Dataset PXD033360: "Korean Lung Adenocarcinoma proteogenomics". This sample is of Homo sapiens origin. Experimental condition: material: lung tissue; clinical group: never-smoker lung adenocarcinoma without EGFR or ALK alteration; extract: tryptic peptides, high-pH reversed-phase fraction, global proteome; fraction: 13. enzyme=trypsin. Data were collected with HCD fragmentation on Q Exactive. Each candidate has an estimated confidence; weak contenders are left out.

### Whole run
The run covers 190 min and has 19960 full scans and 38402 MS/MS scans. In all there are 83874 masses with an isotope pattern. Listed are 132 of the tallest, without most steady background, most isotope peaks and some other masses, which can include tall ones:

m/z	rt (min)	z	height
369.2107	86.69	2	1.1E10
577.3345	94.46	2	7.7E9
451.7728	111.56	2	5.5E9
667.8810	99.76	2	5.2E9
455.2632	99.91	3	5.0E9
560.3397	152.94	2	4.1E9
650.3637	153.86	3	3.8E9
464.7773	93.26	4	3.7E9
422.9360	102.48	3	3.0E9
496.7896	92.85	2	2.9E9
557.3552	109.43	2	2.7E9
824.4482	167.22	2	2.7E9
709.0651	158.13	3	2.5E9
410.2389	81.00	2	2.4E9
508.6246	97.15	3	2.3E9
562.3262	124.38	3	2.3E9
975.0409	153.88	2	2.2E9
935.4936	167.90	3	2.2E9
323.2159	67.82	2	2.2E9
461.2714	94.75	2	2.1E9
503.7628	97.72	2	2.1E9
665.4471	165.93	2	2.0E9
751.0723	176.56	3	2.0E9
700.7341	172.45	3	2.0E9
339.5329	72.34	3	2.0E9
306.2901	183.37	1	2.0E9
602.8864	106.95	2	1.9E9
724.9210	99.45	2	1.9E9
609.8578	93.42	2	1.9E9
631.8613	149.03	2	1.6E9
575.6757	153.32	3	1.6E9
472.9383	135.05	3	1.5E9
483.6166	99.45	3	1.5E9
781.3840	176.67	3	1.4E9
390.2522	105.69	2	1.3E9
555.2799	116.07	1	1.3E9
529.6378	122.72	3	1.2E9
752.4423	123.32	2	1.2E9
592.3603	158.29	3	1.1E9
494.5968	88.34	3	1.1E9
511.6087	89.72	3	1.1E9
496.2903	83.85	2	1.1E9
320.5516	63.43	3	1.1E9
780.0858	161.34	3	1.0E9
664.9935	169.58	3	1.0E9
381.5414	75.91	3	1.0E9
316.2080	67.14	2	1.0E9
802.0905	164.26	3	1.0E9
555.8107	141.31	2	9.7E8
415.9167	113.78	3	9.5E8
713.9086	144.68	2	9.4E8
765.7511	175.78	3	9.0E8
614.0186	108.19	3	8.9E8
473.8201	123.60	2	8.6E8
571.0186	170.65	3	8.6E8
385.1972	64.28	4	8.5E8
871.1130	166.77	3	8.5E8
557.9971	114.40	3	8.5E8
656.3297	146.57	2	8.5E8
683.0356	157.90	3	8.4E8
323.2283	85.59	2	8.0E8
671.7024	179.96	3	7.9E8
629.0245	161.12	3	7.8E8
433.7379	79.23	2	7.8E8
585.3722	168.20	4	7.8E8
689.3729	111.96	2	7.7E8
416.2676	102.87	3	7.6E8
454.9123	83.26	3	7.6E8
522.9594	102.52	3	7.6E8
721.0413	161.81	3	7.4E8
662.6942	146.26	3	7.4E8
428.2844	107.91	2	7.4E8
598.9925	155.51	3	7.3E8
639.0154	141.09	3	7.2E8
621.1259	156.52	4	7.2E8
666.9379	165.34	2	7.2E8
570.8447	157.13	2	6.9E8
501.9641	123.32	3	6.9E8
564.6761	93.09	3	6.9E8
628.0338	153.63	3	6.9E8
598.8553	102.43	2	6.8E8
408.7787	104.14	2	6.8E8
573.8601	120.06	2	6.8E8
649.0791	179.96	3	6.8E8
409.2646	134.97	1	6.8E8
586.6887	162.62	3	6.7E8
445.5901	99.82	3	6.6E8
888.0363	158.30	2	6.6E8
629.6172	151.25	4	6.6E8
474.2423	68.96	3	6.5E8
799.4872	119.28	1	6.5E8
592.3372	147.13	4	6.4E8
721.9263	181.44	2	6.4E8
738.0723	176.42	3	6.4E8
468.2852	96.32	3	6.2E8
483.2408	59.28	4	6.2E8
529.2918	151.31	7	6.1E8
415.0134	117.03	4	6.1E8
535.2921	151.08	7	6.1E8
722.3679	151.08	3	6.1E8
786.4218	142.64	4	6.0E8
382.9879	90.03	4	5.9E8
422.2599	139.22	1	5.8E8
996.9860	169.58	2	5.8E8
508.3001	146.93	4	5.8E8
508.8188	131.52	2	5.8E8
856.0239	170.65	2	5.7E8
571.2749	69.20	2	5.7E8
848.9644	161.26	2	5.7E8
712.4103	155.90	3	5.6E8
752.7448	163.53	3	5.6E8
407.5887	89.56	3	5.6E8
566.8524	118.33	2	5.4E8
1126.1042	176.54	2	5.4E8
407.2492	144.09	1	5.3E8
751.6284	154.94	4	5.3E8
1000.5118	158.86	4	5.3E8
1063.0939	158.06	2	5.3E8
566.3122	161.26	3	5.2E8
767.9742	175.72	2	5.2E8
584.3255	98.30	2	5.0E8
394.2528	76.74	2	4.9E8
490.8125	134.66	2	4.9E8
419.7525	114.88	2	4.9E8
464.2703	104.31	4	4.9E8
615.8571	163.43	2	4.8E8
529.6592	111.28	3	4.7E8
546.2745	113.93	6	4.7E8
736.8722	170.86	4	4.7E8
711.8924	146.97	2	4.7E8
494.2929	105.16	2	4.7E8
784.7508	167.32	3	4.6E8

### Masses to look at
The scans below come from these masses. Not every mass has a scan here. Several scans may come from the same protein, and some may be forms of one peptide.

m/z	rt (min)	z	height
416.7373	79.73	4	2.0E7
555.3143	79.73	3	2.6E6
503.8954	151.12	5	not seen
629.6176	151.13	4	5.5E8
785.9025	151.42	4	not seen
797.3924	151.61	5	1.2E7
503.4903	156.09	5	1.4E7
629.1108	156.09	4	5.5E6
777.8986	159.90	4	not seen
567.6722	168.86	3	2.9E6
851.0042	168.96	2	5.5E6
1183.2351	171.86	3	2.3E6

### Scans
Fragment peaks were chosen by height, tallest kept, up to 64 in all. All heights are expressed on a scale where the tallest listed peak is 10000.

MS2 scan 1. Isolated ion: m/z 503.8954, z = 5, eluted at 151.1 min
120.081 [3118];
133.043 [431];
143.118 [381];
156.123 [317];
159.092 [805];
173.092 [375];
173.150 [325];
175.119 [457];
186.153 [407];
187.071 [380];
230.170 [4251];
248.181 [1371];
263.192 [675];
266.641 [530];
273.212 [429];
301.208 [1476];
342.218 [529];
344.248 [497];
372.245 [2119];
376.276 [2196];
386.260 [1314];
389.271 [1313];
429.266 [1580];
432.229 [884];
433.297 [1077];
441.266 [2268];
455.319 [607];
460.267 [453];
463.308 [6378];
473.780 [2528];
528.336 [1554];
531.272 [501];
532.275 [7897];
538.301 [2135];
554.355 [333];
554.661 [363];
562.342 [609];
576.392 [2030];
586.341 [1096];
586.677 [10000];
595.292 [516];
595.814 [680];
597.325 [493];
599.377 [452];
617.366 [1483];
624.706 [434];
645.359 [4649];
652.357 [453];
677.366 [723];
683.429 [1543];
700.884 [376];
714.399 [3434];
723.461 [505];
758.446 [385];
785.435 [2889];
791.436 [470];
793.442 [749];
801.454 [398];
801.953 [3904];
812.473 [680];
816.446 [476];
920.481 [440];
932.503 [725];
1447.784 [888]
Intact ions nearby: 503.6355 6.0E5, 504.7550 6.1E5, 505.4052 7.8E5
Peaks accounted for:
Imm-C(cam): 133.043
EG internal: 187.071
tag ion: 230.170
a1: 273.212
b1: 301.208
a2: 344.248
b2: 372.245
y1: 376.276
y2: 433.297
PK(+229.16) internal: 455.319
y6++: 473.780
b3: 532.275
y7++: 538.301
y3: 562.342
y11+++: 586.677
y8++: 595.814
a4: 617.366
b4: 645.359
y9++: 652.357
y4: 677.366
PK(+229.16)LD internal: 683.429
b5: 758.446
PK(+229.16)LDE internal: 812.473
y5-NH3: 816.446
Proposed peptide: (+229.16)-AAC(+57.02)LLPK(+229.16)LDELRDEGK(+229.16)
Confidence: secure
Source protein: Albumin (ALB, P02768)
Probable co-eluting peptide: (+229.16)-AQVADAFLSK(+229.16) (3+, m/z 503.30): b2 429.266, y2 463.308, b3 528.336, y3 576.392, b5 714.399, y4 723.461, b6 785.435, b7 932.503

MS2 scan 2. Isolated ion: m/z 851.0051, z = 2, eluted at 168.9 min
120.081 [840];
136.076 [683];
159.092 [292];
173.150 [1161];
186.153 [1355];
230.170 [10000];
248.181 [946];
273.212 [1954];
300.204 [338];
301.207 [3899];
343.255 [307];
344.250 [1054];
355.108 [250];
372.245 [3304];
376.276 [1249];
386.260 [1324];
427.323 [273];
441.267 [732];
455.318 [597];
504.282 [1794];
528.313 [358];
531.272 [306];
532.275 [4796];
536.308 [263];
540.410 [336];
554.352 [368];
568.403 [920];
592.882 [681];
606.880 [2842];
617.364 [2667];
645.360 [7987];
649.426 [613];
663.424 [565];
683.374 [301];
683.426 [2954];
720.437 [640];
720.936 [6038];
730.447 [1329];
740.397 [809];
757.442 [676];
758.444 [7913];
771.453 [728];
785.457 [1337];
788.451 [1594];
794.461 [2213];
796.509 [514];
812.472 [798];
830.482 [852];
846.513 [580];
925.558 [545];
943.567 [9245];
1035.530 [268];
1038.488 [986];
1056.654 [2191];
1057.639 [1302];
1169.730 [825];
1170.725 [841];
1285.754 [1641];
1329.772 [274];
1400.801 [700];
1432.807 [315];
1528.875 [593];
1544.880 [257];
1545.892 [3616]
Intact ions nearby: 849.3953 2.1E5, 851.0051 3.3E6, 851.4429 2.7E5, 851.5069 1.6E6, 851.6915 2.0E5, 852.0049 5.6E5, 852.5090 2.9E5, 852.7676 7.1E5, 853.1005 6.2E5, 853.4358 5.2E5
Against scan 1, this peptide measures about 814.44 Da lighter. Recurring here: that scan's b1, b2, b3, b4 and b5.
Peaks accounted for:
tag ion: 230.170
a1: 273.212
b1: 301.207
a2: 344.250
b2: 372.245
PK(+229.16)-CO internal: 427.323
PK(+229.16) internal: 455.318
a3: 504.282
b3: 532.275
LPK(+229.16) internal: 568.403
b7++: 606.880
a4: 617.364
b4: 645.360
b8++: 663.424
PK(+229.16)LD internal: 683.426
b9++: 720.936
a5: 730.447
b5: 758.444
b10++: 785.457
PK(+229.16)LDE internal: 812.472
y5: 846.513
y6-H2O: 925.558
y6: 943.567
y7: 1056.654
y8: 1169.730
y8 13C: 1170.725
y9: 1329.772
y10: 1400.801
Proposed peptide: (+229.16)-AAC(+57.02)LLPK(+229.16)LDEL
Confidence: secure
Source protein: Albumin (ALB, P02768)

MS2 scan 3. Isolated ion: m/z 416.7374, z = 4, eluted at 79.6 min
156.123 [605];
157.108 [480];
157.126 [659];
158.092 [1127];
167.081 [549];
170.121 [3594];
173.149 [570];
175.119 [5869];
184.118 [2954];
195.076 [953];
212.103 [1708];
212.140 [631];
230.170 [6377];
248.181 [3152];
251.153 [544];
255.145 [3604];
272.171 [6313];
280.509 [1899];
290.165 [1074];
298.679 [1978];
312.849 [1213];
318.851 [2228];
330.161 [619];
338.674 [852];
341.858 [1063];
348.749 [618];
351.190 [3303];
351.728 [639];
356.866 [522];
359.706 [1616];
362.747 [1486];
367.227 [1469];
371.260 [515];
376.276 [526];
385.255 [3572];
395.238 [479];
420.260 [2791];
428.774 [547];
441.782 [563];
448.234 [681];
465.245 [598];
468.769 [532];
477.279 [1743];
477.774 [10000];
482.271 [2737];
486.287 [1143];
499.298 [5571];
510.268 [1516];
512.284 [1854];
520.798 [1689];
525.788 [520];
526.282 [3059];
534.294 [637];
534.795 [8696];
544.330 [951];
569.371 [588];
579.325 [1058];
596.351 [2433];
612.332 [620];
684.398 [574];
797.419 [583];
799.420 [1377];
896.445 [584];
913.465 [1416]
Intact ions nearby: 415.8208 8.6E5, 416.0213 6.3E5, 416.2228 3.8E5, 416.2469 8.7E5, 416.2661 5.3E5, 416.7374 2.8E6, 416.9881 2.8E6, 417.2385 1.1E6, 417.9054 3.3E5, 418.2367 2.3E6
Peaks accounted for:
y1-H2O: 157.108
y1-NH3: 158.092
y1: 175.119
b1++: 184.118
NP internal: 212.103
tag ion: 230.170
y2-NH3: 255.145
y2: 272.171
b3+++: 280.509
y5-NH3++: 290.165
y5++: 298.679
b4+++: 318.851
b5+++: 356.866
b2++: 362.747
b1: 367.227
y3: 385.255
b3++: 420.260
b4-H2O++: 468.769
b4++: 477.774
y4-NH3: 482.271
y4: 499.298
b5-H2O++: 525.788
b5-NH3++: 526.282
b5++: 534.795
y5-NH3: 579.325
y5: 596.351
Proposed peptide: (+229.16)-HK(+229.16)DDNPNLPR
Confidence: secure
Source protein: Albumin (ALB, P02768)

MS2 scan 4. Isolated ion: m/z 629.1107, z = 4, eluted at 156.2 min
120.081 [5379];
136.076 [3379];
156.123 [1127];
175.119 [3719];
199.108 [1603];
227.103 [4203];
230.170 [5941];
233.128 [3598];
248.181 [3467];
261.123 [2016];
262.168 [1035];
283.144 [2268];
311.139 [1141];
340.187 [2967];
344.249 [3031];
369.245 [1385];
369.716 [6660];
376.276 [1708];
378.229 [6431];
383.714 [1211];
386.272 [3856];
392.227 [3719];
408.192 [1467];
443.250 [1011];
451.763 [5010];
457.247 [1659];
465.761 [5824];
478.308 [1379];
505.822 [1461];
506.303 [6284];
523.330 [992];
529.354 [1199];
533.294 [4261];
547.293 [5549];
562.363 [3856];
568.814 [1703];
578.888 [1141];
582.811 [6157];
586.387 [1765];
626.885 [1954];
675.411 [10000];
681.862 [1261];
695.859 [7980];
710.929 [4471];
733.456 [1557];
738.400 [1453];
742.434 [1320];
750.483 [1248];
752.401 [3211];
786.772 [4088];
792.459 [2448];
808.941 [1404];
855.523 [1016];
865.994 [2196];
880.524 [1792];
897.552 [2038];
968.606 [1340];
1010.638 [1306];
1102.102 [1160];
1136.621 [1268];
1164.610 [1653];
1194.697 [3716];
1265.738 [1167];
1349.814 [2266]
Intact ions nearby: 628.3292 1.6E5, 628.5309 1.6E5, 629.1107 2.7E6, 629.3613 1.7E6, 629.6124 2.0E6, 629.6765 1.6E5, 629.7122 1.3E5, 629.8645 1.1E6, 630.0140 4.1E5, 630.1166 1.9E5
Peaks accounted for:
Imm-F: 120.081
Imm-Y: 136.076
y1: 175.119
PE-CO internal: 199.108
PE internal: 227.103
tag ion: 230.170
PY-CO internal: 233.128
PY internal: 261.123
b2++: 262.168
YF-CO internal: 283.144
YF internal: 311.139
PEL internal: 340.187
b4-NH3++: 383.714
b1: 386.272
b4++: 392.227
PYF internal: 408.192
b5-NH3++: 457.247
b5++: 465.761
y6++: 505.822
b2-NH3: 506.303
b2: 523.330
b6++: 547.293
y7++: 562.363
b7++: 582.811
y3-NH3: 586.387
y8++: 626.885
y9++: 675.411
b9++: 695.859
y10++: 710.929
y4-NH3: 733.456
y4: 750.483
b10++: 752.401
y11++: 792.459
b11++: 808.941
y12++: 865.994
y5-NH3: 880.524
y5: 897.552
y6: 1010.638
a7: 1136.621
b7: 1164.610
y9: 1349.814
Proposed peptide: (+229.16)-RHPYFYAPELLFFAK(+229.16)R
Confidence: secure
Source protein: Albumin (ALB, P02768)

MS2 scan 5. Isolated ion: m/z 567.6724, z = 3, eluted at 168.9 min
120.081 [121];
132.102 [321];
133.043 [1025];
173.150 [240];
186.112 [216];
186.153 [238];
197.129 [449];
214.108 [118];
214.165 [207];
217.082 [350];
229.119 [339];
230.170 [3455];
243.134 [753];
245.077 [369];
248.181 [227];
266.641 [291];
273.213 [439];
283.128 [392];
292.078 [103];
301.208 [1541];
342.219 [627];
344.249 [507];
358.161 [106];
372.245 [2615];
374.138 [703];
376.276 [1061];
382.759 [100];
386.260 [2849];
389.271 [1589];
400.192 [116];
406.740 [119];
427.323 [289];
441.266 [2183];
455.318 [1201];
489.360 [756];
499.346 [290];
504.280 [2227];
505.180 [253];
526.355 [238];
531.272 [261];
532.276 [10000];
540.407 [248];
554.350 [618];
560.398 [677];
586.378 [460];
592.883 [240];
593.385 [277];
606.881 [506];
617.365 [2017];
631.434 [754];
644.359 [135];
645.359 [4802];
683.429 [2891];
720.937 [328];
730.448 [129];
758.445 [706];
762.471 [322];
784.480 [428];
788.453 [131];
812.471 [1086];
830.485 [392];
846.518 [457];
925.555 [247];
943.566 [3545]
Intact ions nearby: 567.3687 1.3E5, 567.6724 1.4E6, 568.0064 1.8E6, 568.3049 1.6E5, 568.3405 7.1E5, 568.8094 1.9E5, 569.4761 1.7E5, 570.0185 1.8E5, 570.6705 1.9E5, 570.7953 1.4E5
Same neutral mass as scan 2, in a different charge state and at about the same time. Recurring here: scan 2's b2, b3, b4, b5, b7++, b9++, y5 and y6.
Peaks accounted for:
y1: 132.102
Imm-C(cam): 133.043
DE-CO internal: 217.082
LD internal: 229.119
tag ion: 230.170
y2-H2O: 243.134
DE internal: 245.077
a1: 273.213
b1: 301.208
a2: 344.249
y3-H2O: 358.161
b2: 372.245
PK(+229.16)-CO internal: 427.323
PK(+229.16) internal: 455.318
a3: 504.280
b3: 532.276
K(+229.16)LD internal: 586.378
b7++: 606.881
a4: 617.365
b4: 645.359
PK(+229.16)LD internal: 683.429
b9++: 720.937
a5: 730.448
b5: 758.445
PK(+229.16)LDE internal: 812.471
y5: 846.518
y6-H2O: 925.555
y6: 943.566
Proposed peptide: (+229.16)-AAC(+57.02)LLPK(+229.16)LDEL
Confidence: secure
Source protein: Albumin (ALB, P02768)

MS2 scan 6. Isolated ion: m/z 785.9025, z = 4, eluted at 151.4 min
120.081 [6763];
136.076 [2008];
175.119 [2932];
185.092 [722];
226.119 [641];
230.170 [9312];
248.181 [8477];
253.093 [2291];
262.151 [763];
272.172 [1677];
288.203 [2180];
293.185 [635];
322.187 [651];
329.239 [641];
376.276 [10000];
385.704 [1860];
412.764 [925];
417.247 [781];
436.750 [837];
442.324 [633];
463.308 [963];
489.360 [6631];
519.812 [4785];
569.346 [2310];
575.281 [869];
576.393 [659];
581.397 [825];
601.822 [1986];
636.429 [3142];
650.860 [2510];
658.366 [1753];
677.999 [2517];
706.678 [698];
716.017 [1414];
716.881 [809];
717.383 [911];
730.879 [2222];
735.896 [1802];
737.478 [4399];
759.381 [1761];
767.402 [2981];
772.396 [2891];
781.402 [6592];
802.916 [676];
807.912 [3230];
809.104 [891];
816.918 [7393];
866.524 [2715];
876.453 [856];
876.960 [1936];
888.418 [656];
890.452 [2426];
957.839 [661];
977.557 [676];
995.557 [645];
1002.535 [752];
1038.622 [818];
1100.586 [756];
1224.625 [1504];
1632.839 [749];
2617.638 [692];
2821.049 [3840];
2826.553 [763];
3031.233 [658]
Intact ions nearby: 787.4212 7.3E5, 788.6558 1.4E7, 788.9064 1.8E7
Peaks accounted for:
Imm-F: 120.081
tag ion: 230.170
HD internal: 253.093
y1: 376.276
b5++: 412.764
b2: 442.324
y2: 489.360
b7++: 519.812
b8++: 569.346
b3-NH3: 581.397
y3: 636.429
b9++: 650.860
b15+++: 677.999
b16+++: 716.017
b10++: 730.879
y4: 737.478
b11-H2O++: 772.396
b11++: 781.402
b12-H2O++: 807.912
b12++: 816.918
y5: 866.524
b13++: 890.452
y6-H2O: 977.557
y6: 995.557
b7: 1038.622
y8: 1224.625
b12: 1632.839
Proposed peptide: (+229.16)-LVRPEVDVM(+31.99)C(+57.02)TAFHDNEETFLK(+229.16)
Confidence: probable
Source protein: Albumin (ALB, P02768)

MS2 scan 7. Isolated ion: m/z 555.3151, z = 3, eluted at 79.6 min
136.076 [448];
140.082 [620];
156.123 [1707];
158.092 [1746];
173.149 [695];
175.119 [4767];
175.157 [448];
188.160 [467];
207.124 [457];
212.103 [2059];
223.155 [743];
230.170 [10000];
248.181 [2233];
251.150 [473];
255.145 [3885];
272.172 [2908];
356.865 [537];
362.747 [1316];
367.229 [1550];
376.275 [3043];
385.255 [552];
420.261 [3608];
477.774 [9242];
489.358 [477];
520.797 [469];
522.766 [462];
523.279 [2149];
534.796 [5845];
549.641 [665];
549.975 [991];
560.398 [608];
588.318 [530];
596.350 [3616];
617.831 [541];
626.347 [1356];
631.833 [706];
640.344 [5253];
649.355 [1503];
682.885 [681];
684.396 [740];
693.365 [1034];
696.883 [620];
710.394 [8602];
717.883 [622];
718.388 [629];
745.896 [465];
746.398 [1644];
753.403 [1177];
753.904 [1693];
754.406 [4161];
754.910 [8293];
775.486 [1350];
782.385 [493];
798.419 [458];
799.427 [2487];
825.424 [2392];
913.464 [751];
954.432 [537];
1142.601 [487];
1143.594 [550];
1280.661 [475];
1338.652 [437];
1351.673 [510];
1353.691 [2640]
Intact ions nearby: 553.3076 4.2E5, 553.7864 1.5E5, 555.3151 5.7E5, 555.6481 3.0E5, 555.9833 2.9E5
The same neutral mass as scan 3, at another charge and at about the same time. Recurring here: that scan's b2++, b3++, b4++, b5++, y1, y2, y3 and y5.
Peaks accounted for:
y1-NH3: 158.092
y1: 175.119
NP internal: 212.103
tag ion: 230.170
y2-NH3: 255.145
y2: 272.172
b2++: 362.747
b1: 367.229
y3: 385.255
b3++: 420.261
b4++: 477.774
b5++: 534.796
p-NH3+++: 549.641
p-NH3+++ 13C: 549.975
K(+229.16)DD internal: 588.318
y5: 596.350
b7-NH3++: 631.833
b7++: 640.344
y9++: 649.355
y6-NH3: 693.365
b8++: 696.883
y6: 710.394
y7: 825.424
Proposed peptide: (+229.16)-HK(+229.16)DDNPNLPR
Confidence: secure
Source protein: Albumin (ALB, P02768)

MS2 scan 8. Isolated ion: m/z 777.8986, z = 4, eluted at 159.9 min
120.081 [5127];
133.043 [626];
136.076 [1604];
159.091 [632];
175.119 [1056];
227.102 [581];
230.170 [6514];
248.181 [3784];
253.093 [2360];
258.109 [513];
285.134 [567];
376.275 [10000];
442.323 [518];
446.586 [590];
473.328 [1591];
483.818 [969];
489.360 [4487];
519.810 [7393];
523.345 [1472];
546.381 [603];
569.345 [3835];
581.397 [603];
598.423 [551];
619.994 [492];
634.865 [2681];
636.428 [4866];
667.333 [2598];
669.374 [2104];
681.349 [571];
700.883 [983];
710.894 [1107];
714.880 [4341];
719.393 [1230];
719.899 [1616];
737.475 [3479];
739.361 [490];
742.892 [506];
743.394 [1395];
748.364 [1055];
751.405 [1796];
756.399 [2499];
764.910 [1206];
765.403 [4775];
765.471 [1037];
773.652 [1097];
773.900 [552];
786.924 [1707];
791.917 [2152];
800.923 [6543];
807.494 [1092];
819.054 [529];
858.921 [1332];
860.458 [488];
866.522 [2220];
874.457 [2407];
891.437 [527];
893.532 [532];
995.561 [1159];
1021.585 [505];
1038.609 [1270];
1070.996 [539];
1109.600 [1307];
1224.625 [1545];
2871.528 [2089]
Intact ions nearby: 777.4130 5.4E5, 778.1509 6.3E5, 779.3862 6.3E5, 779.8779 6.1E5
Compared with scan 6, the neutral mass is about 32.02 Da lighter. Recurring here: that scan's b8++, y1, y2, y3, y4, y5, y6 and y8. Moved by the same mass, divided by the ion's charge: scan 6's b9++ to 634.865, b10++ to 714.880, b11++ to 765.403, b12++ to 800.923, b13++ to 874.457.
Peaks accounted for:
Imm-F: 120.081
Imm-C(cam): 133.043
PE internal: 227.102
tag ion: 230.170
HD internal: 253.093
FH internal: 285.134
y1: 376.275
b2: 442.323
y2: 489.360
b7++: 519.810
b8++: 569.345
b3-NH3: 581.397
b3: 598.423
b9++: 634.865
y3: 636.428
b15+++: 667.333
y9++: 681.349
b10++: 714.880
y4: 737.475
b17+++: 748.364
b11-H2O++: 756.399
b11++: 765.403
p-NH3++++: 773.652
p-NH3++++ 13C: 773.900
b12-H2O++: 791.917
b12++: 800.923
b5-NH3: 807.494
y5: 866.522
b13++: 874.457
y6: 995.561
b7-NH3: 1021.585
b7: 1038.609
y7: 1109.600
y8: 1224.625
Proposed peptide: (+229.16)-LVRPEVDVMC(+57.02)TAFHDNEETFLK(+229.16)
Confidence: probable
Source protein: Albumin (ALB, P02768)

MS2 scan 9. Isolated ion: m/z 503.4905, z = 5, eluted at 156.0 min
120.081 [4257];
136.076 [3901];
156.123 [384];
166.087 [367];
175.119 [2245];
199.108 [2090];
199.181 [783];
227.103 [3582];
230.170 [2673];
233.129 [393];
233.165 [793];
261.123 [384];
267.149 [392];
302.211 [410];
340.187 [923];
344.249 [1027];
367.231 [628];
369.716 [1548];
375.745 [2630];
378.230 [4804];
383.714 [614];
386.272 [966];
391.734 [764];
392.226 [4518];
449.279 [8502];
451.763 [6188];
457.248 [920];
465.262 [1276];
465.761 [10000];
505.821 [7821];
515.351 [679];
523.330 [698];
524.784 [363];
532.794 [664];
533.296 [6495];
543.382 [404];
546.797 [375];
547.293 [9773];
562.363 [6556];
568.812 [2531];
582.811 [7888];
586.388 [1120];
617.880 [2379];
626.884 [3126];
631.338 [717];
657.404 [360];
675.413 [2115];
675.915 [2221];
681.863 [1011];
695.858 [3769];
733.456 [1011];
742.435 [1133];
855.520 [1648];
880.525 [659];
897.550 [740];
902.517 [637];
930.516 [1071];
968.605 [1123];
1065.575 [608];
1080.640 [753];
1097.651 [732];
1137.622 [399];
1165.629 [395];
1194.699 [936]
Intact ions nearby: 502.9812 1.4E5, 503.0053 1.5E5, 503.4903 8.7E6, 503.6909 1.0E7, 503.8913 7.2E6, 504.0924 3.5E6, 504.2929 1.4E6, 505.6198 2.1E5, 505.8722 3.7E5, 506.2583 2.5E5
Same neutral mass as scan 4, at another charge and at about the same time. Shared peaks include scan 4's b7++, b9++, y1, y5, y6++, y7++, y8++ and y9++.
Peaks accounted for:
Imm-F: 120.081
Imm-Y: 136.076
y1: 175.119
PE-CO internal: 199.108
PE internal: 227.103
tag ion: 230.170
PY-CO internal: 233.129
PY internal: 261.123
y3++: 302.211
PEL internal: 340.187
y4-NH3++: 367.231
y4++: 375.745
b4-NH3++: 383.714
b1: 386.272
b4++: 392.226
y5++: 449.279
b5-NH3++: 457.248
b5++: 465.761
y6++: 505.821
y2-NH3: 515.351
b2: 523.330
b6++: 547.293
y7++: 562.363
b7++: 582.811
y3-NH3: 586.388
y8-H2O++: 617.880
y8++: 626.884
b8++: 631.338
y9++: 675.413
y9++ 13C: 675.915
b9++: 695.858
y4-NH3: 733.456
y5-NH3: 880.525
y5: 897.550
a5: 902.517
b5: 930.516
Proposed peptide: (+229.16)-RHPYFYAPELLFFAK(+229.16)R
Confidence: secure
Source protein: Albumin (ALB, P02768)

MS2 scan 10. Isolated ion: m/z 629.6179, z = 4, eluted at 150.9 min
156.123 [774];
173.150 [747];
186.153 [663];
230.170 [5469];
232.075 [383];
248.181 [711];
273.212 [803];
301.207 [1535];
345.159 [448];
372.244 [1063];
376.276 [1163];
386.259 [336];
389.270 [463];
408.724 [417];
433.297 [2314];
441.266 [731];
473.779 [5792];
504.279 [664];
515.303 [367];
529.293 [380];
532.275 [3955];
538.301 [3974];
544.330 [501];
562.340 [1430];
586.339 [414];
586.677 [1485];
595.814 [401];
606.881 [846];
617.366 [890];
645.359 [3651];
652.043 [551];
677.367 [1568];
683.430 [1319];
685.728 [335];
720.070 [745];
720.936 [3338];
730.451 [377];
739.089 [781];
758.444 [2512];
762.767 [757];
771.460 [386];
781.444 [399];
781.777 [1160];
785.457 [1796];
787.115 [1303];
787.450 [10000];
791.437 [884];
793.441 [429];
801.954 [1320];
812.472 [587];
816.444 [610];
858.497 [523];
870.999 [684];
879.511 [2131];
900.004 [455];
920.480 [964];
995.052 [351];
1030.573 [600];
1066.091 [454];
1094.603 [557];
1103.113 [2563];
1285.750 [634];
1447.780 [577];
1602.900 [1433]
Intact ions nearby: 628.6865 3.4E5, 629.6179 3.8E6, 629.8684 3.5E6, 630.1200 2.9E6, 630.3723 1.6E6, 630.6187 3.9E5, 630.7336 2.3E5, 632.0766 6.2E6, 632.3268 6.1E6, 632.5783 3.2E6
The same neutral mass as scan 1, in a different charge state and at about the same time. The peaks in common include that scan's y1, y2, y3, y4, y6++, y7++, y8++ and y11+++.
Peaks accounted for:
tag ion: 230.170
AC(+57.02) internal: 232.075
a1: 273.212
b1: 301.207
AC(+57.02)L internal: 345.159
b2: 372.244
y1: 376.276
y5-NH3++: 408.724
y2: 433.297
y6++: 473.779
a3: 504.279
y7-H2O++: 529.293
b3: 532.275
y7++: 538.301
y3-H2O: 544.330
y3: 562.340
y11+++: 586.677
y8++: 595.814
b7++: 606.881
a4: 617.366
b4: 645.359
b13+++: 652.043
y4: 677.367
PK(+229.16)LD internal: 683.430
b9++: 720.936
a5: 730.451
y15+++: 739.089
b5: 758.444
b10++: 785.457
PK(+229.16)LDE internal: 812.472
y5-NH3: 816.444
y11-NH3++: 870.999
y11++: 879.511
Proposed peptide: (+229.16)-AAC(+57.02)LLPK(+229.16)LDELRDEGK(+229.16)
Confidence: secure
Source protein: Albumin (ALB, P02768)

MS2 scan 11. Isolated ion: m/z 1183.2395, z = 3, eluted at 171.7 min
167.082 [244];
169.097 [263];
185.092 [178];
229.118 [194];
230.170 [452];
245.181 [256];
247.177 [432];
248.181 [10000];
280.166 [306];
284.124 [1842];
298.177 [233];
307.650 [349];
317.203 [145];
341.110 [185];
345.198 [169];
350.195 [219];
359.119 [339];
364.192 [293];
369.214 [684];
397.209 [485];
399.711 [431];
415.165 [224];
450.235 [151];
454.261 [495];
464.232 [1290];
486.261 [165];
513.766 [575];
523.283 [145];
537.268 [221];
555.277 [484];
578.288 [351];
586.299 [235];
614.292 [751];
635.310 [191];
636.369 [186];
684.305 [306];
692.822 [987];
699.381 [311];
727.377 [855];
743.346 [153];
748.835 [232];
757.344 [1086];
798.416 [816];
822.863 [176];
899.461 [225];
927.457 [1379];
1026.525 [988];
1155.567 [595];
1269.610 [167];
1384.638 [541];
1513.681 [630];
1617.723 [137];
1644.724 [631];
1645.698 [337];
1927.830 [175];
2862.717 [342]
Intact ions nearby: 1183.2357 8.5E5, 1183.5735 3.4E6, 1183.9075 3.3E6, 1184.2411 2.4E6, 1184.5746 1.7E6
Peaks accounted for:
PS-H2O internal: 167.082
PA internal: 169.097
PS internal: 185.092
EV internal: 229.118
tag ion: 230.170
LPS-H2O internal: 280.166
PAD internal: 284.124
LPS internal: 298.177
b3++: 307.650
b1: 317.203
END-H2O internal: 341.110
END internal: 359.119
b4++: 364.192
PSLA internal: 369.214
PADL internal: 397.209
b5++: 399.711
MPAD internal: 415.165
b2: 454.261
b6++: 464.232
b7++: 513.766
PSLAAD internal: 555.277
b8++: 578.288
a3: 586.299
b3: 614.292
b9++: 635.310
b10-NH3++: 684.305
b10++: 692.822
a4: 699.381
b4: 727.377
b11-NH3++: 748.835
b11++: 757.344
b5: 798.416
b12++: 822.863
a6: 899.461
b6: 927.457
b7: 1026.525
b8: 1155.567
b9: 1269.610
b10: 1384.638
b11: 1513.681
b12: 1644.724
b15: 1927.830
Proposed peptide: (+229.16)-SHC(+57.02)IAEVENDEMPADLPSLAADFVESK(+229.16)D
Confidence: probable
Source protein: Albumin (ALB, P02768)

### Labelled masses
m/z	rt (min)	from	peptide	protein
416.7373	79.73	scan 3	(+229.16)-HK(+229.16)DDNPNLPR	ALB
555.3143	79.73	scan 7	(+229.16)-HK(+229.16)DDNPNLPR	ALB
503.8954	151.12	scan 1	(+229.16)-AAC(+57.02)LLPK(+229.16)LDELRDEGK(+229.16)	ALB
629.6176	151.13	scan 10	(+229.16)-AAC(+57.02)LLPK(+229.16)LDELRDEGK(+229.16)	ALB
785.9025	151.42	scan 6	(+229.16)-LVRPEVDVM(+31.99)C(+57.02)TAFHDNEETFLK(+229.16)	ALB
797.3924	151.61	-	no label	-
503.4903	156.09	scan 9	(+229.16)-RHPYFYAPELLFFAK(+229.16)R	ALB
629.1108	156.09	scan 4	(+229.16)-RHPYFYAPELLFFAK(+229.16)R	ALB
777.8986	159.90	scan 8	(+229.16)-LVRPEVDVMC(+57.02)TAFHDNEETFLK(+229.16)	ALB
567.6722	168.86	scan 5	(+229.16)-AAC(+57.02)LLPK(+229.16)LDEL	ALB
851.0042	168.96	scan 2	(+229.16)-AAC(+57.02)LLPK(+229.16)LDEL	ALB
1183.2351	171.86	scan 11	(+229.16)-SHC(+57.02)IAEVENDEMPADLPSLAADFVESK(+229.16)D	ALB

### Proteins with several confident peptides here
- Scans 1, 2, 3, 4, 5, 6, 7, 8, 9, 10 and 11: 6 peptides of Albumin (ALB, P02768). These scans cover residues 129-160, 169-184, 199-214 and 311-338 of its 609 residues.